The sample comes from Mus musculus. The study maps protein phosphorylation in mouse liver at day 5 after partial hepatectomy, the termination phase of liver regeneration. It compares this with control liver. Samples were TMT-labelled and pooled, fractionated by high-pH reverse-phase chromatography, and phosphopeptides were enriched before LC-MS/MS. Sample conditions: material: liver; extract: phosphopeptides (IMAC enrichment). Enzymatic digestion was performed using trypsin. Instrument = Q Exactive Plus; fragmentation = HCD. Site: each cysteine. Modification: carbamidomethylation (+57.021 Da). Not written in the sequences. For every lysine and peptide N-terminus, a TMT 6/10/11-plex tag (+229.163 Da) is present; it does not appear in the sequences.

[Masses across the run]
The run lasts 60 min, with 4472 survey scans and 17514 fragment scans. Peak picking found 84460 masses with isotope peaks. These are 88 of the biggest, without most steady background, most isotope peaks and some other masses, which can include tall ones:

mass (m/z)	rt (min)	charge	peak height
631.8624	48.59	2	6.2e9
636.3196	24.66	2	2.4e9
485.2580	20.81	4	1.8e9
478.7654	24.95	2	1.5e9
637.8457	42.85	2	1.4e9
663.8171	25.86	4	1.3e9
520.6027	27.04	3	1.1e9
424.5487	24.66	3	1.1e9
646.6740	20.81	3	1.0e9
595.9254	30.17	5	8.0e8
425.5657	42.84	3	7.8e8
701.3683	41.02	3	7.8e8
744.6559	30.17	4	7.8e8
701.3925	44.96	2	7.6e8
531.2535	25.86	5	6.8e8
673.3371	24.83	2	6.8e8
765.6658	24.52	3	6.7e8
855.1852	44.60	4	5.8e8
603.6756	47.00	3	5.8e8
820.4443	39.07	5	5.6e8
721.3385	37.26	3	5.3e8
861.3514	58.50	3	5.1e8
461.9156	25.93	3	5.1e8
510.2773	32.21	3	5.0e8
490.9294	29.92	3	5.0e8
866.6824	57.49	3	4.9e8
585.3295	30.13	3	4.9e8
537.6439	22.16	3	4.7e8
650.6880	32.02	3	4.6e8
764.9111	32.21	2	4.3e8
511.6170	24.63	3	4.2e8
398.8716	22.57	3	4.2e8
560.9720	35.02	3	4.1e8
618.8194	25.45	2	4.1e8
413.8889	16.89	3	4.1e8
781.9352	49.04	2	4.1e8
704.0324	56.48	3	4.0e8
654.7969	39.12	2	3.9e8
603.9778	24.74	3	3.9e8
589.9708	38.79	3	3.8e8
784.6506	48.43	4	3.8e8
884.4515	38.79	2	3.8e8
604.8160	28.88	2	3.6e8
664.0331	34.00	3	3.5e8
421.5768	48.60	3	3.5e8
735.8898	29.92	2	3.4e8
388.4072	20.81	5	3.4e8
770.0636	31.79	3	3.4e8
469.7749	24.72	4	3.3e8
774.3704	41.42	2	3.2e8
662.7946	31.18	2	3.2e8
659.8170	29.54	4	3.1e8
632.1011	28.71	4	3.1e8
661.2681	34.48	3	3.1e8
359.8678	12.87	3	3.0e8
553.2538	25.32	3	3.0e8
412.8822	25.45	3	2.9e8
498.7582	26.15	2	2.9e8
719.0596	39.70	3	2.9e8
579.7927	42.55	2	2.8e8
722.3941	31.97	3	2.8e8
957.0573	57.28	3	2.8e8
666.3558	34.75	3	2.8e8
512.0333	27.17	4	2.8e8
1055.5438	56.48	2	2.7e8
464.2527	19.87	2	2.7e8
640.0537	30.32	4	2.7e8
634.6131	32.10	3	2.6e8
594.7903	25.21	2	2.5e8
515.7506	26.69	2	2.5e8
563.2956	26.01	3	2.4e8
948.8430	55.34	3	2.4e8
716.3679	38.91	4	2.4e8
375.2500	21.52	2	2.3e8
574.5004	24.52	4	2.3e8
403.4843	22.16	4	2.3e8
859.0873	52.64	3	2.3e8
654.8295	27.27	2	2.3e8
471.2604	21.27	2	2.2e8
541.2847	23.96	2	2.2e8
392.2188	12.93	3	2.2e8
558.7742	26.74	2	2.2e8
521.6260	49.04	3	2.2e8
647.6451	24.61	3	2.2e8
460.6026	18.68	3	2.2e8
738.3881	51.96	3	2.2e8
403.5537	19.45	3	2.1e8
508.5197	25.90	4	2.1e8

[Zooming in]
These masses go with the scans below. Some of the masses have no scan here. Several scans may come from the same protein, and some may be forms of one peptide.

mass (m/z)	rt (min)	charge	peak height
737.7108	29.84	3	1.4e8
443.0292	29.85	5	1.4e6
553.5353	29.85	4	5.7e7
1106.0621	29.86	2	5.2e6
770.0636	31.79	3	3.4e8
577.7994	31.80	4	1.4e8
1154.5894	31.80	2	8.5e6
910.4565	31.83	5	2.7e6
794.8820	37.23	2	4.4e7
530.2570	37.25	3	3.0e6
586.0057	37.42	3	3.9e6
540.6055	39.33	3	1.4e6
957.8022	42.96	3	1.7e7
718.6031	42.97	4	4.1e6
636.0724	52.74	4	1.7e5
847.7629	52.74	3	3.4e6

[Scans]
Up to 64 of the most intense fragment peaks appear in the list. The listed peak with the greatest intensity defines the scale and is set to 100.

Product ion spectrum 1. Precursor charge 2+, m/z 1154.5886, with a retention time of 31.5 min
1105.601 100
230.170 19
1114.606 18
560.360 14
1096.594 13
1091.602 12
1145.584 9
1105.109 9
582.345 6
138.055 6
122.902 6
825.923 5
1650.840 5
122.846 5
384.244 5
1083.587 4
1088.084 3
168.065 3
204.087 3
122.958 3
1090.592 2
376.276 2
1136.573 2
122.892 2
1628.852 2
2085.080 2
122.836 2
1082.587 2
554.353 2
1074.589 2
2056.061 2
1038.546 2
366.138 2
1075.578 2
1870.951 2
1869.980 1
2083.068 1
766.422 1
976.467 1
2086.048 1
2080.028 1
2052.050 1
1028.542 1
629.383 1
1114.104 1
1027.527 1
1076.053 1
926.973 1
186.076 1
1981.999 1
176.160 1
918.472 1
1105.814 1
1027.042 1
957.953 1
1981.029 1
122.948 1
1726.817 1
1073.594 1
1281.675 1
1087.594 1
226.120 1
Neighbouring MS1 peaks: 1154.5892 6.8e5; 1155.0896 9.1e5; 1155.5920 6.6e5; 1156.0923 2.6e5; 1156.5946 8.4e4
Matches:
1) PGPTPSGTNVGSSGRS(+79.97)PSK (good)
From: Protein transport protein Sec61 subunit beta (Sec61b, Q9CQS8)
Annotated peaks:
1105.601 100 prec-H3PO4 2+
230.170 19 tag ion
1114.606 18 ?
560.360 14 y3
1096.594 13 ?
1091.602 12 ?
1145.584 9 prec-H2O 2+
1105.109 9 ?
582.345 6 b4
138.055 6 ?
122.902 6 ?
825.923 5 b16-H3PO4 2+
1650.840 5 b16-H3PO4
122.846 5 ?
384.244 5 b2
1083.587 4 ?
1088.084 3 ?
168.065 3 ?
204.087 3 ?
122.958 3 ?
1090.592 2 ?
376.276 2 y1
1136.573 2 ?
122.892 2 ?
1628.852 2 y15-H3PO4
2085.080 2 ?
122.836 2 ?
1082.587 2 ?
554.353 2 a4
1074.589 2 ?
2056.061 2 ?
1038.546 2 b9
366.138 2 ?
1075.578 2 ?
1870.951 2 ?
1869.980 1 ?
2083.068 1 ?
766.422 1 b6
976.467 1 ?
2086.048 1 ?
2080.028 1 ?
2052.050 1 ?
1028.542 1 ?
629.383 1 y4-H3PO4
1114.104 1 ?
1027.527 1 y7
1076.053 1 ?
926.973 1 ?
186.076 1 ?
1981.999 1 ?
176.160 1 ?
918.472 1 ?
1105.814 1 ?
1027.042 1 ?
957.953 1 b18-H2O 2+
1981.029 1 ?
122.948 1 ?
1726.817 1 y15
1073.594 1 y9-H3PO4
1281.675 1 b12
1087.594 1 ?
226.120 1 ?

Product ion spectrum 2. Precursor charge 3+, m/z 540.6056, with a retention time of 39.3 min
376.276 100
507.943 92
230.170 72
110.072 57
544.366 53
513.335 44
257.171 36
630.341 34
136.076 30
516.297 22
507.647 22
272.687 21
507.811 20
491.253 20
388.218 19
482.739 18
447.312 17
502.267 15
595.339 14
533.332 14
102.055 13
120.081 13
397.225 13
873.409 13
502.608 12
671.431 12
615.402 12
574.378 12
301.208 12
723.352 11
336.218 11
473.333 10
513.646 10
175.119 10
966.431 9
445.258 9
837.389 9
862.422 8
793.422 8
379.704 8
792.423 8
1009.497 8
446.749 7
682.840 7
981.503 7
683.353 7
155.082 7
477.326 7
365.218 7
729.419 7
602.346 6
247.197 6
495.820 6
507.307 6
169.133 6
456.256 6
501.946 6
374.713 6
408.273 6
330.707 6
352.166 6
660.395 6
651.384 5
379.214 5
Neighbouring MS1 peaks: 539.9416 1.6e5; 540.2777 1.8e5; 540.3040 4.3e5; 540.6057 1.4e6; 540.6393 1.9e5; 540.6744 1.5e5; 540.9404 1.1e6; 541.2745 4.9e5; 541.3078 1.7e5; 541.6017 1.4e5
Matches:
1) ASGANYS(+79.97)FHK (firm)
From: Drebrin-like protein (Dbnl, Q62418)
Annotated peaks:
376.276 100 y1
507.943 92 prec-H3PO4 3+
230.170 72 tag ion
110.072 57 immonium H
544.366 53 ?
513.335 44 y2
257.171 36 y2 2+
630.341 34 b5
136.076 30 immonium Y
516.297 22 b4
507.647 22 ?
272.687 21 ?
507.811 20 ?
491.253 20 ?
388.218 19 ?
482.739 18 ?
447.312 17 ?
502.267 15 ?
595.339 14 ?
533.332 14 ?
102.055 13 ?
120.081 13 immonium F
397.225 13 ?
873.409 13 ?
502.608 12 ?
671.431 12 ?
615.402 12 ?
574.378 12 ?
301.208 12 b1
723.352 11 ?
336.218 11 ?
473.333 10 ?
513.646 10 ?
175.119 10 ?
966.431 9 ?
445.258 9 b3
837.389 9 ?
862.422 8 b7-H3PO4
793.422 8 ?
379.704 8 ?
792.423 8 ?
1009.497 8 b8-H3PO4
446.749 7 y5-H3PO4 2+
682.840 7 ?
981.503 7 ?
683.353 7 ?
155.082 7 ?
477.326 7 ?
365.218 7 y4-H3PO4 2+
729.419 7 y4-H3PO4
602.346 6 a5
247.197 6 ?
495.820 6 ?
507.307 6 ?
169.133 6 ?
456.256 6 ?
501.946 6 ?
374.713 6 ?
408.273 6 ?
330.707 6 y3 2+
352.166 6 ?
660.395 6 y3
651.384 5 ?
379.214 5 ?

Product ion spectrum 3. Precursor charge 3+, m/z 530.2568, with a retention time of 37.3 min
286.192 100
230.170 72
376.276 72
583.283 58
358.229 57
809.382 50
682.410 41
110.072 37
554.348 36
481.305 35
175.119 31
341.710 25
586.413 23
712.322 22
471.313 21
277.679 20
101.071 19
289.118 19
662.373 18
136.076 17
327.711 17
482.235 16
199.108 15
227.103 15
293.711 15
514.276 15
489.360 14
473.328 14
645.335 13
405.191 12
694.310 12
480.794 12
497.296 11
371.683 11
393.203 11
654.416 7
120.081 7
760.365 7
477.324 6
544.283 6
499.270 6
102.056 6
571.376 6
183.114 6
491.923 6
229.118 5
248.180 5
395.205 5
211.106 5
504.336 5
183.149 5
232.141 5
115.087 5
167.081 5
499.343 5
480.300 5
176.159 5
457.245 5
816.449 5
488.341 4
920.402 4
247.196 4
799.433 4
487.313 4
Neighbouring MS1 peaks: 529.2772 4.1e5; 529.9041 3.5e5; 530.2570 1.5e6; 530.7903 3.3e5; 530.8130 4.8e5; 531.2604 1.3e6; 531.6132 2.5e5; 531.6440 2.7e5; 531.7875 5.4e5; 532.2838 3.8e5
Matches:
1) QLT(+79.97)QPETSYGR (firm)
From: Drebrin-like protein (Dbnl, Q62418)
Annotated peaks:
286.192 100 ?
230.170 72 tag ion
376.276 72 ?
583.283 58 y5
358.229 57 b1
809.382 50 y7
682.410 41 b4-H3PO4
110.072 37 ?
554.348 36 b3-H3PO4
481.305 35 ?
175.119 31 y1
341.710 25 ?
586.413 23 ?
712.322 22 y6
471.313 21 b2
277.679 20 ?
101.071 19 immonium Q
289.118 19 ?
662.373 18 ?
136.076 17 immonium Y
327.711 17 ?
482.235 16 y4
199.108 15 ?
227.103 15 ?
293.711 15 ?
514.276 15 ?
489.360 14 ?
473.328 14 ?
645.335 13 ?
405.191 12 y7 2+
694.310 12 y6-H2O
480.794 12 ?
497.296 11 ?
371.683 11 ?
393.203 11 ?
654.416 7 ?
120.081 7 ?
760.365 7 ?
477.324 6 ?
544.283 6 ?
499.270 6 ?
102.056 6 immonium E
571.376 6 ?
183.114 6 ?
491.923 6 ?
229.118 5 ?
248.180 5 ?
395.205 5 y3
211.106 5 ?
504.336 5 ?
183.149 5 ?
232.141 5 y2
115.087 5 ?
167.081 5 ?
499.343 5 ?
480.300 5 ?
176.159 5 ?
457.245 5 ?
816.449 5 ?
488.341 4 ?
920.402 4 y8-NH3
247.196 4 ?
799.433 4 ?
487.313 4 ?

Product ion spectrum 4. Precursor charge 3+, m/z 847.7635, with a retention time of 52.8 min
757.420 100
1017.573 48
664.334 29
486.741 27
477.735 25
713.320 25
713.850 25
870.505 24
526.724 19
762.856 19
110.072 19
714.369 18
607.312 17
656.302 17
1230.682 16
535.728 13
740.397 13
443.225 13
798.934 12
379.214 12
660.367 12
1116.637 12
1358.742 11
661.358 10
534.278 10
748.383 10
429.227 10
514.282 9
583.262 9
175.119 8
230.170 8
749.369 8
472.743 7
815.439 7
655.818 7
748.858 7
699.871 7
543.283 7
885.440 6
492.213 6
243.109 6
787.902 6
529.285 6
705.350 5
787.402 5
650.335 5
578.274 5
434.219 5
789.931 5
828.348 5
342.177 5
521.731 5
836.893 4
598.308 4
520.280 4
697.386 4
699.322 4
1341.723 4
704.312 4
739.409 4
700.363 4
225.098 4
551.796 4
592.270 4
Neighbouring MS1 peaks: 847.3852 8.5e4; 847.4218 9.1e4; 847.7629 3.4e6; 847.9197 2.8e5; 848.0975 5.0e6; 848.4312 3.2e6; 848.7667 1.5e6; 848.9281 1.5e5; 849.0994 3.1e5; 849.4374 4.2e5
Matches:
1) S(+79.97)QSFSHSIQNVFLPPSSITR (good)
2) SQS(+79.97)FSHSIQNVFLPPSSITR (speculative)
From: Serine-rich coiled-coil domain-containing protein 2 (Ccser2, Q3UHI0)
Annotated peaks, assuming the first:
757.420 100 y7
1017.573 48 y9
664.334 29 b10-H3PO4 2+
486.741 27 b7-H3PO4 2+
477.735 25 ?
713.320 25 b10 2+
713.850 25 ?
870.505 24 y8
526.724 19 b7-H2O 2+
762.856 19 b11 2+
110.072 19 immonium H
714.369 18 ?
607.312 17 b9-H3PO4 2+
656.302 17 b9 2+
1230.682 16 y11
535.728 13 b7 2+
740.397 13 y7-NH3
443.225 13 b6-H3PO4 2+
798.934 12 ?
379.214 12 y7 2+
660.367 12 y6
1116.637 12 y10
1358.742 11 y12
661.358 10 ?
534.278 10 ?
748.383 10 b5-H3PO4
429.227 10 ?
514.282 9 b3-H3PO4
583.262 9 b8-H2O 2+
175.119 8 y1
230.170 8 tag ion
749.369 8 ?
472.743 7 ?
815.439 7 ?
655.818 7 ?
748.858 7 ?
699.871 7 ?
543.283 7 b8-H3PO4 2+
885.440 6 b6-H3PO4
492.213 6 b6 2+
243.109 6 internal QN
787.902 6 b12-H3PO4 2+ M+1
529.285 6 ?
705.350 5 ?
787.402 5 b12-H3PO4 2+
650.335 5 ?
578.274 5 ?
434.219 5 ?
789.931 5 ?
828.348 5 b5-H2O
342.177 5 internal QNV
521.731 5 ?
836.893 4 ?
598.308 4 ?
520.280 4 ?
697.386 4 ?
699.322 4 ?
1341.723 4 y12-NH3
704.312 4 b10-H2O 2+
739.409 4 y7-H2O
700.363 4 ?
225.098 4 internal SH
551.796 4 ?
592.270 4 b8 2+

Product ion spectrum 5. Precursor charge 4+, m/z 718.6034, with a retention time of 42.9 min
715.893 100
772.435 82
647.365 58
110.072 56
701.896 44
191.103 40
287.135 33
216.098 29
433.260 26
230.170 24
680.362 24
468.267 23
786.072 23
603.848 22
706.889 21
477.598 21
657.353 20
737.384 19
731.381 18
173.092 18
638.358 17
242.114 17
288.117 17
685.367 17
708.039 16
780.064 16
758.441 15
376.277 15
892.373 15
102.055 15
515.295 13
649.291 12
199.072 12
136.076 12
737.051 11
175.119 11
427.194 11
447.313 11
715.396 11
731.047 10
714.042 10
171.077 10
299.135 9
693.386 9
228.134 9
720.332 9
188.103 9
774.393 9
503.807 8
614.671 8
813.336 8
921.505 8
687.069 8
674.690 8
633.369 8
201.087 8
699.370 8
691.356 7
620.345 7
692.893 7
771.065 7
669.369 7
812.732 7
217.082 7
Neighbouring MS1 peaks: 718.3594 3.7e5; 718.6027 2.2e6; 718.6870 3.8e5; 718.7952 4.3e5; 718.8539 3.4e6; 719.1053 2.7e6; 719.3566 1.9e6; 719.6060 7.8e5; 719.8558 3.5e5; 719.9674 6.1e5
Matches:
1) YKDNLNSHLPSNQS(+79.97)TSELNTA (speculative)
2) YKDNLNSHLPSNQSTS(+79.97)ELNTA (speculative)
3) YKDNLNSHLPSNQST(+79.97)SELNTA (speculative)
4) YKDNLNSHLPS(+79.97)NQSTSELNTA (speculative)
From: Cyclin-dependent kinase 6 (Cdk6, Q64261)
Annotated peaks, assuming the first:
715.893 100 b8 2+
772.435 82 b9 2+
647.365 58 b7 2+
110.072 56 immonium H
701.896 44 ?
191.103 40 y2
287.135 33 y3-H2O
216.098 29 internal NT
433.260 26 b3 2+
230.170 24 tag ion
680.362 24 ?
468.267 23 ?
786.072 23 ?
603.848 22 b6 2+
706.889 21 b8-H2O 2+
477.598 21 b8 3+
657.353 20 b13 3+
737.384 19 ?
731.381 18 ?
173.092 18 y2-H2O
638.358 17 b7-H2O 2+
242.114 17 ?
288.117 17 y3-NH3
685.367 17 ?
708.039 16 ?
780.064 16 ?
758.441 15 ?
376.277 15 ?
892.373 15 ?
102.055 15 immonium E
515.295 13 b9 3+
649.291 12 ?
199.072 12 internal SE-H2O
136.076 12 immonium Y
737.051 11 ?
175.119 11 ?
427.194 11 internal PSNQ
447.313 11 ?
715.396 11 ?
731.047 10 ?
714.042 10 ?
171.077 10 ?
299.135 9 internal PSN
693.386 9 ?
228.134 9 internal NL
720.332 9 ?
188.103 9 internal NT-CO
774.393 9 ?
503.807 8 ?
614.671 8 b12 3+
813.336 8 ?
921.505 8 b12 2+
687.069 8 ?
674.690 8 ?
633.369 8 ?
201.087 8 ?
699.370 8 ?
691.356 7 ?
620.345 7 ?
692.893 7 ?
771.065 7 ?
669.369 7 ?
812.732 7 ?
217.082 7 internal SE

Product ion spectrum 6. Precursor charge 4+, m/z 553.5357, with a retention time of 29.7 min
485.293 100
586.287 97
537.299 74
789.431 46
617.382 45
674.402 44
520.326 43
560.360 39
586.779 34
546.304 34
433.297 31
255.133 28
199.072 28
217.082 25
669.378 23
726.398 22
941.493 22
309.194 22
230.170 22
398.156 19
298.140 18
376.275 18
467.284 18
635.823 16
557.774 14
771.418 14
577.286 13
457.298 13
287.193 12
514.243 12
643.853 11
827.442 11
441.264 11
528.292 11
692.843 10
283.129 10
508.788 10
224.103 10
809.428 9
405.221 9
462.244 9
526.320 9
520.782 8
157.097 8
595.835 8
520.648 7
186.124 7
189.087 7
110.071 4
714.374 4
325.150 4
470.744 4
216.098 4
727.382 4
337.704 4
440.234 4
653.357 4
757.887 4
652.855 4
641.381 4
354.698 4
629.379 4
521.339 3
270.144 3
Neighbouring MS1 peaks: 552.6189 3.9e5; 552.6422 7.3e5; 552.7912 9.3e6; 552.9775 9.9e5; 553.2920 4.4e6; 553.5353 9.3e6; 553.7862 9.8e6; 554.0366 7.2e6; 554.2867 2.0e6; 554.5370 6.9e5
Relative to scan 1, this peptide measures about 97.05 Da lighter. The peaks in common include scan 1's y1 and y3. Shifted by that mass: scan 1's b2 to 287.19 (b1 here), b4 to 485.29 (b3 here), b6 to 669.38 (b5 here), b9 to 941.49 (b8 here).
Matches:
1) GPTPSGTNVGSSGRS(+79.97)PSK (good)
From: Protein transport protein Sec61 subunit beta (Sec61b, Q9CQS8)
Annotated peaks:
485.293 100 b3
586.287 97 y9 2+
537.299 74 y9-H3PO4 2+
789.431 46 ?
617.382 45 ?
674.402 44 ?
520.326 43 ?
560.360 39 y3
586.779 34 ?
546.304 34 ?
433.297 31 ?
255.133 28 ?
199.072 28 ?
217.082 25 ?
669.378 23 b5
726.398 22 b6
941.493 22 b8
309.194 22 ?
230.170 22 tag ion
398.156 19 ?
298.140 18 ?
376.275 18 y1
467.284 18 b3-H2O
635.823 16 y10 2+
557.774 14 y8 2+
771.418 14 ?
577.286 13 y9-H2O 2+
457.298 13 a3
287.193 12 b1
514.243 12 ?
643.853 11 y11-H3PO4 2+
827.442 11 b7
441.264 11 ?
528.292 11 ?
692.843 10 y11 2+
283.129 10 ?
508.788 10 y8-H3PO4 2+
224.103 10 ?
809.428 9 b7-H2O
405.221 9 ?
462.244 9 ?
526.320 9 ?
520.782 8 ?
157.097 8 internal VG
595.835 8 ?
520.648 7 ?
186.124 7 ?
189.087 7 ?
110.071 4 ?
714.374 4 ?
325.150 4 ?
470.744 4 y6 2+
216.098 4 internal TN
727.382 4 ?
337.704 4 ?
440.234 4 ?
653.357 4 ?
757.887 4 ?
652.855 4 ?
641.381 4 a5
354.698 4 ?
629.379 4 y4-H3PO4
521.339 3 ?
270.144 3 ?

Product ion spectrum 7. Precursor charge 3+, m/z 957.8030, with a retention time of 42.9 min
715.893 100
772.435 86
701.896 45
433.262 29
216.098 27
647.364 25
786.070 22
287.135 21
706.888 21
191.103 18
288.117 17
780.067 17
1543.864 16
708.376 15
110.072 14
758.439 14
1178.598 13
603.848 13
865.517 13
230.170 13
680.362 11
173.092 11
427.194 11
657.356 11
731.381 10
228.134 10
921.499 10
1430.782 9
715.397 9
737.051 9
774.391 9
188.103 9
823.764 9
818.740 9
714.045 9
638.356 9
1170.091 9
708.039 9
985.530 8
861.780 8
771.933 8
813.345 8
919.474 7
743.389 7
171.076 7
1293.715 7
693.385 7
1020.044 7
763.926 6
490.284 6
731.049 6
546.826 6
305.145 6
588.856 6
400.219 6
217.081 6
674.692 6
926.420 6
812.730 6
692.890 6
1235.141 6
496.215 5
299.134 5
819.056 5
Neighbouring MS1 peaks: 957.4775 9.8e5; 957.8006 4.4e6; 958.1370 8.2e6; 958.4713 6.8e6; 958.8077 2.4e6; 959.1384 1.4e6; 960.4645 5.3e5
Matches:
1) YKDNLNSHLPSNQS(+79.97)TSELNTA (fair)
2) YKDNLNSHLPSNQSTS(+79.97)ELNTA (speculative)
3) YKDNLNSHLPSNQST(+79.97)SELNTA (speculative)
From: Cyclin-dependent kinase 6 (Cdk6, Q64261)
Annotated peaks, assuming the first:
715.893 100 b8 2+
772.435 86 b9 2+
701.896 45 ?
433.262 29 b3 2+
216.098 27 internal NT
647.364 25 b7 2+
786.070 22 ?
287.135 21 y3-H2O
706.888 21 b8-H2O 2+
191.103 18 y2
288.117 17 y3-NH3
780.067 17 ?
1543.864 16 b9
708.376 15 ?
110.072 14 immonium H
758.439 14 ?
1178.598 13 b17-H3PO4 2+
603.848 13 b6 2+
865.517 13 b3
230.170 13 tag ion
680.362 11 ?
173.092 11 y2-H2O
427.194 11 internal PSNQ
657.356 11 ?
731.381 10 ?
228.134 10 internal NL
921.499 10 b12 2+
1430.782 9 b8
715.397 9 ?
737.051 9 ?
774.391 9 ?
188.103 9 internal NT-CO
823.764 9 ?
818.740 9 ?
714.045 9 ?
638.356 9 b7-H2O 2+
1170.091 9 ?
708.039 9 ?
985.530 8 b13 2+
861.780 8 ?
771.933 8 ?
813.345 8 ?
919.474 7 ?
743.389 7 ?
171.076 7 ?
1293.715 7 b7
693.385 7 ?
1020.044 7 b14-H3PO4 2+
763.926 6 b9-NH3 2+
490.284 6 b4 2+
731.049 6 ?
546.826 6 b5 2+
305.145 6 y3
588.856 6 ?
400.219 6 y4-H2O
217.081 6 internal SE
674.692 6 ?
926.420 6 ?
812.730 6 ?
692.890 6 ?
1235.141 6 b18-H3PO4 2+
496.215 5 ?
299.134 5 internal PSN
819.056 5 ?

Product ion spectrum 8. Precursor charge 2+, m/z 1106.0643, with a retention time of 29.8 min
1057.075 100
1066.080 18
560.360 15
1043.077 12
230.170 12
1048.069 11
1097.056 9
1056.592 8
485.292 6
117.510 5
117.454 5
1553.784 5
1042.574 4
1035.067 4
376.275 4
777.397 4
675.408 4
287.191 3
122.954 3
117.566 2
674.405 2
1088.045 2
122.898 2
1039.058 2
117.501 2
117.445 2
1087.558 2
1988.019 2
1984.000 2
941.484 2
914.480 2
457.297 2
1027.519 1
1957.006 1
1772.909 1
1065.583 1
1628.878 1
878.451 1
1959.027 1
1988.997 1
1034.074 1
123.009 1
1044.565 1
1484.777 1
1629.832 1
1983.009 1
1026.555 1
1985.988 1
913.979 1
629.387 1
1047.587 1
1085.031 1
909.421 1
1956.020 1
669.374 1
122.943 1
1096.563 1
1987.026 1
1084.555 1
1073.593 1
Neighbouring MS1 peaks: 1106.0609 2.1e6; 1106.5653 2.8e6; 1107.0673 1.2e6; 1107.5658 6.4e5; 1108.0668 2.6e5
Same neutral mass as scan 6, at another charge and at about the same time. Shared peaks include that scan's b1, b3, b5, b8, y1 and y3.
Matches:
1) GPTPSGTNVGSSGRS(+79.97)PSK (firm)
From: Protein transport protein Sec61 subunit beta (Sec61b, Q9CQS8)
Annotated peaks:
1057.075 100 prec-H3PO4 2+
1066.080 18 ?
560.360 15 y3
1043.077 12 ?
230.170 12 tag ion
1048.069 11 ?
1097.056 9 prec-H2O 2+
1056.592 8 ?
485.292 6 b3
117.510 5 ?
117.454 5 ?
1553.784 5 b15-H3PO4
1042.574 4 ?
1035.067 4 ?
376.275 4 y1
777.397 4 b15-H3PO4 2+
675.408 4 ?
287.191 3 b1
122.954 3 ?
117.566 2 ?
674.405 2 ?
1088.045 2 ?
122.898 2 ?
1039.058 2 ?
117.501 2 ?
117.445 2 ?
1087.558 2 ?
1988.019 2 ?
1984.000 2 ?
941.484 2 b8
914.480 2 y17-H3PO4 2+ M+1
457.297 2 a3
1027.519 1 y7
1957.006 1 ?
1772.909 1 ?
1065.583 1 ?
1628.878 1 ?
878.451 1 ?
1959.027 1 ?
1988.997 1 ?
1034.074 1 ?
123.009 1 ?
1044.565 1 ?
1484.777 1 b14
1629.832 1 ?
1983.009 1 ?
1026.555 1 ?
1985.988 1 ?
913.979 1 y17-H3PO4 2+
629.387 1 y4-H3PO4
1047.587 1 ?
1085.031 1 ?
909.421 1 b17-H2O 2+
1956.020 1 ?
669.374 1 b5
122.943 1 ?
1096.563 1 ?
1987.026 1 ?
1084.555 1 ?
1073.593 1 y9-H3PO4

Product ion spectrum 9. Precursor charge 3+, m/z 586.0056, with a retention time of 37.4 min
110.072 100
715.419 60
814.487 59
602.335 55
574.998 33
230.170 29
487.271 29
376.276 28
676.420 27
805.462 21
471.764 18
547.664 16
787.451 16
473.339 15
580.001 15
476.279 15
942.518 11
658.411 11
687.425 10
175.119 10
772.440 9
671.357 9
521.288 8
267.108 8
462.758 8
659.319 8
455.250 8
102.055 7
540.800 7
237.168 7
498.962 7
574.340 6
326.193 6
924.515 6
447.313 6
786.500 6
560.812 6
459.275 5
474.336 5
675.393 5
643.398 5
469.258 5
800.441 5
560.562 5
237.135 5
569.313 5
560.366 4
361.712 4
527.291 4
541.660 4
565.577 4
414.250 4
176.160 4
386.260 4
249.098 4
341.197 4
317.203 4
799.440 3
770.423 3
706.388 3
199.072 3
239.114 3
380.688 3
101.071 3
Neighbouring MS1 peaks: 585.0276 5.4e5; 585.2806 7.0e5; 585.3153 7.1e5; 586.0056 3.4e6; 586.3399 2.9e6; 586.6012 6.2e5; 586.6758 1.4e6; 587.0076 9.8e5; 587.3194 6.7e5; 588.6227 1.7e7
Matches:
1) ERWLQVLGELQR (fair)
From: Serine/threonine-protein kinase MRCK gamma (Cdc42bpg, Q80UW5), if the peptide is right
Annotated peaks:
110.072 100 ?
715.419 60 y6
814.487 59 b4
602.335 55 y5
574.998 33 ?
230.170 29 tag ion
487.271 29 ?
376.276 28 ?
676.420 27 ?
805.462 21 ?
471.764 18 b5 2+
547.664 16 ?
787.451 16 ?
473.339 15 ?
580.001 15 prec-H2O 3+
476.279 15 ?
942.518 11 b5
658.411 11 ?
687.425 10 ?
175.119 10 y1
772.440 9 ?
671.357 9 ?
521.288 8 ?
267.108 8 ?
462.758 8 b5-H2O 2+
659.319 8 ?
455.250 8 ?
102.055 7 immonium E
540.800 7 ?
237.168 7 ?
498.962 7 ?
574.340 6 ?
326.193 6 ?
924.515 6 b5-H2O
447.313 6 ?
786.500 6 ?
560.812 6 ?
459.275 5 ?
474.336 5 ?
675.393 5 ?
643.398 5 ?
469.258 5 ?
800.441 5 ?
560.562 5 ?
237.135 5 ?
569.313 5 ?
560.366 4 ?
361.712 4 ?
527.291 4 y4-H2O
541.660 4 ?
565.577 4 ?
414.250 4 ?
176.160 4 ?
386.260 4 ?
249.098 4 ?
341.197 4 ?
317.203 4 ?
799.440 3 ?
770.423 3 ?
706.388 3 ?
199.072 3 ?
239.114 3 ?
380.688 3 ?
101.071 3 immonium Q

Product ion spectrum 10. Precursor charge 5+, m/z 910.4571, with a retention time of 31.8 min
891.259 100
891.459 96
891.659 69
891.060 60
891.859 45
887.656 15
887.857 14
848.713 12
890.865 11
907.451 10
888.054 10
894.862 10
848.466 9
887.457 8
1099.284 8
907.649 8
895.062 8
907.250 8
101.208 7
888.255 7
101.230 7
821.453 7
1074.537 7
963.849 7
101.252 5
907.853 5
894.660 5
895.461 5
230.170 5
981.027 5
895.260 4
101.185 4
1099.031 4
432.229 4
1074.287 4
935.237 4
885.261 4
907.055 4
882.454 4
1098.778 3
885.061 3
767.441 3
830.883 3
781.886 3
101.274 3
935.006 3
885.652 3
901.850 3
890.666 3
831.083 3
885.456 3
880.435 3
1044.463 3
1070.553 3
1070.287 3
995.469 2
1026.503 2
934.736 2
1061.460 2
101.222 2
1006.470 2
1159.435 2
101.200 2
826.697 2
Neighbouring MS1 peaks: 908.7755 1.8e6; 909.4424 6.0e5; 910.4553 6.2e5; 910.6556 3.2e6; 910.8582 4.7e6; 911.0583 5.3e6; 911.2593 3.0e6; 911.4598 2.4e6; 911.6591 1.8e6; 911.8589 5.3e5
Matches:
1) SDQS(+79.97)STEDSGKPTGGNSGKPTGGDSGKPTEAGSNK (speculative)
2) SDQSS(+79.97)TEDSGKPTGGNSGKPTGGDSGKPTEAGSNK (speculative)
3) SDQSST(+79.97)EDSGKPTGGNSGKPTGGDSGKPTEAGSNK (speculative)
From: Trans-Golgi network integral membrane protein 1 (Tgoln1, Q62313), if the peptide is right
Annotated peaks, assuming the first:
891.259 100 ?
891.459 96 ?
891.659 69 ?
891.060 60 ?
891.859 45 ?
887.656 15 ?
887.857 14 ?
848.713 12 ?
890.865 11 prec-H3PO4 5+
907.451 10 prec-NH3 5+ M+2
888.054 10 ?
894.862 10 ?
848.466 9 ?
887.457 8 ?
1099.284 8 ?
907.649 8 prec-NH3 5+ M+3
895.062 8 ?
907.250 8 prec-NH3 5+ M+1
101.208 7 ?
888.255 7 ?
101.230 7 ?
821.453 7 y19 3+
1074.537 7 ?
963.849 7 ?
101.252 5 ?
907.853 5 ?
894.660 5 ?
895.461 5 ?
230.170 5 tag ion
981.027 5 y16 2+
895.260 4 ?
101.185 4 ?
1099.031 4 ?
432.229 4 b2
1074.287 4 ?
935.237 4 ?
885.261 4 ?
907.055 4 prec-NH3 5+
882.454 4 ?
1098.778 3 ?
885.061 3 ?
767.441 3 y11 2+
830.883 3 b11 2+
781.886 3 b11-H3PO4 2+
101.274 3 ?
935.006 3 ?
885.652 3 ?
901.850 3 ?
890.666 3 ?
831.083 3 ?
885.456 3 ?
880.435 3 ?
1044.463 3 ?
1070.553 3 ?
1070.287 3 ?
995.469 2 ?
1026.503 2 ?
934.736 2 ?
1061.460 2 b8-H3PO4
101.222 2 ?
1006.470 2 ?
1159.435 2 b8
101.200 2 ?
826.697 2 ?

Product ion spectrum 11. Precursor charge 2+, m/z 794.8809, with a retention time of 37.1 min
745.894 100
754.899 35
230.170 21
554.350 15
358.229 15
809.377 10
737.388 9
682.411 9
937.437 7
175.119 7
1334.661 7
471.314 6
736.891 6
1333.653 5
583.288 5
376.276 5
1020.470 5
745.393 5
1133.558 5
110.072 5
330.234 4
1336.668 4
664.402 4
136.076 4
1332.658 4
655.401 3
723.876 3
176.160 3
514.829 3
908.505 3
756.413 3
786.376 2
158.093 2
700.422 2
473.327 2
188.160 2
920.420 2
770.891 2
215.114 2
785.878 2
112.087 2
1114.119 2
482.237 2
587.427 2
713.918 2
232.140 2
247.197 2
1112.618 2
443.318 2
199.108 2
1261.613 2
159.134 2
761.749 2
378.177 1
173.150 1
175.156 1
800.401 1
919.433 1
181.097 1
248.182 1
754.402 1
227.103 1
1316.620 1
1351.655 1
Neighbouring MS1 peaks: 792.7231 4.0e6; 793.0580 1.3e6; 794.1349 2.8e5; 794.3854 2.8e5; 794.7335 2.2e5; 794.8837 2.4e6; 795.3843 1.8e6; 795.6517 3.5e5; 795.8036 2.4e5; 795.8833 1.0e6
The same neutral mass as scan 3, in a different charge state and at about the same time. Recurring here: scan 3's b1, b2, y1, y2, y4, y5 and y7.
Matches:
1) QLT(+79.97)QPETSYGR (firm)
From: Drebrin-like protein (Dbnl, Q62418)
Annotated peaks:
745.894 100 prec-H3PO4 2+
754.899 35 ?
230.170 21 tag ion
554.350 15 b3-H3PO4
358.229 15 b1
809.377 10 y7
737.388 9 ?
682.411 9 b4-H3PO4
937.437 7 y8
175.119 7 y1
1334.661 7 ?
471.314 6 b2
736.891 6 ?
1333.653 5 ?
583.288 5 y5
376.276 5 ?
1020.470 5 y9-H3PO4
745.393 5 ?
1133.558 5 y10-H3PO4
110.072 5 ?
330.234 4 a1
1336.668 4 ?
664.402 4 ?
136.076 4 immonium Y
1332.658 4 ?
655.401 3 ?
723.876 3 ?
176.160 3 ?
514.829 3 ?
908.505 3 b6-H3PO4
756.413 3 ?
786.376 2 prec-NH3 2+
158.093 2 y1-NH3
700.422 2 ?
473.327 2 ?
188.160 2 ?
920.420 2 y8-NH3
770.891 2 ?
215.114 2 y2-NH3
785.878 2 prec-H2O 2+
112.087 2 immonium R-NH3
1114.119 2 ?
482.237 2 y4
587.427 2 ?
713.918 2 ?
232.140 2 y2
247.197 2 ?
1112.618 2 ?
443.318 2 a2
199.108 2 internal PE-CO
1261.613 2 ?
159.134 2 ?
761.749 2 ?
378.177 1 y3-NH3
173.150 1 ?
175.156 1 ?
800.401 1 ?
919.433 1 y8-H2O
181.097 1 ?
248.182 1 ?
754.402 1 ?
227.103 1 internal PE
1316.620 1 ?
1351.655 1 ?

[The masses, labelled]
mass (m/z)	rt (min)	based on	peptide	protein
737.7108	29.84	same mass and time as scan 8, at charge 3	GPTPSGTNVGSSGRS(+79.97)PSK	Sec61b
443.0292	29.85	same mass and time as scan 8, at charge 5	GPTPSGTNVGSSGRS(+79.97)PSK	Sec61b
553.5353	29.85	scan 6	GPTPSGTNVGSSGRS(+79.97)PSK	Sec61b
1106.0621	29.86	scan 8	GPTPSGTNVGSSGRS(+79.97)PSK	Sec61b
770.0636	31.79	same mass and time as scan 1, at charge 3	PGPTPSGTNVGSSGRS(+79.97)PSK	Sec61b
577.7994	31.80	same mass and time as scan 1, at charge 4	PGPTPSGTNVGSSGRS(+79.97)PSK	Sec61b
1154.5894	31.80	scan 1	PGPTPSGTNVGSSGRS(+79.97)PSK	Sec61b
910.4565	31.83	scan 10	SDQS(+79.97)STEDSGKPTGGNSGKPTGGDSGKPTEAGSNK (only a guess)	Tgoln1, if the peptide is right
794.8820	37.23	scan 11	QLT(+79.97)QPETSYGR	Dbnl
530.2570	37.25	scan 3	QLT(+79.97)QPETSYGR	Dbnl
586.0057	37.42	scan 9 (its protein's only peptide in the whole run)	ERWLQVLGELQR (uncertain)	Cdc42bpg, if the peptide is right (rests on one peptide)
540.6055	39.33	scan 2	ASGANYS(+79.97)FHK	Dbnl
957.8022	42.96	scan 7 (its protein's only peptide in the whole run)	YKDNLNSHLPSNQS(+79.97)TSELNTA (site uncertain)	Cdk6 (rests on one peptide)
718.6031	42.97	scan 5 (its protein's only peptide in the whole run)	YKDNLNSHLPSNQS(+79.97)TSELNTA (site uncertain)	Cdk6 (rests on one peptide)
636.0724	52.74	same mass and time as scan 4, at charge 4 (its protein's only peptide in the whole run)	S(+79.97)QSFSHSIQNVFLPPSSITR (site uncertain)	Ccser2 (rests on one peptide)
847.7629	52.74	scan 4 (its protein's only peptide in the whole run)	S(+79.97)QSFSHSIQNVFLPPSSITR (site uncertain)	Ccser2 (rests on one peptide)

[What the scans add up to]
- Scans 1, 6 and 8: 2 peptides of Protein transport protein Sec61 subunit beta (Sec61b, Q9CQS8). These scans cover residues 2-20 of its 96 residues.
- Scans 2, 3 and 11: 2 peptides of Drebrin-like protein (Dbnl, Q62418). These scans cover residues 135-144 and 297-307 of its 436 residues.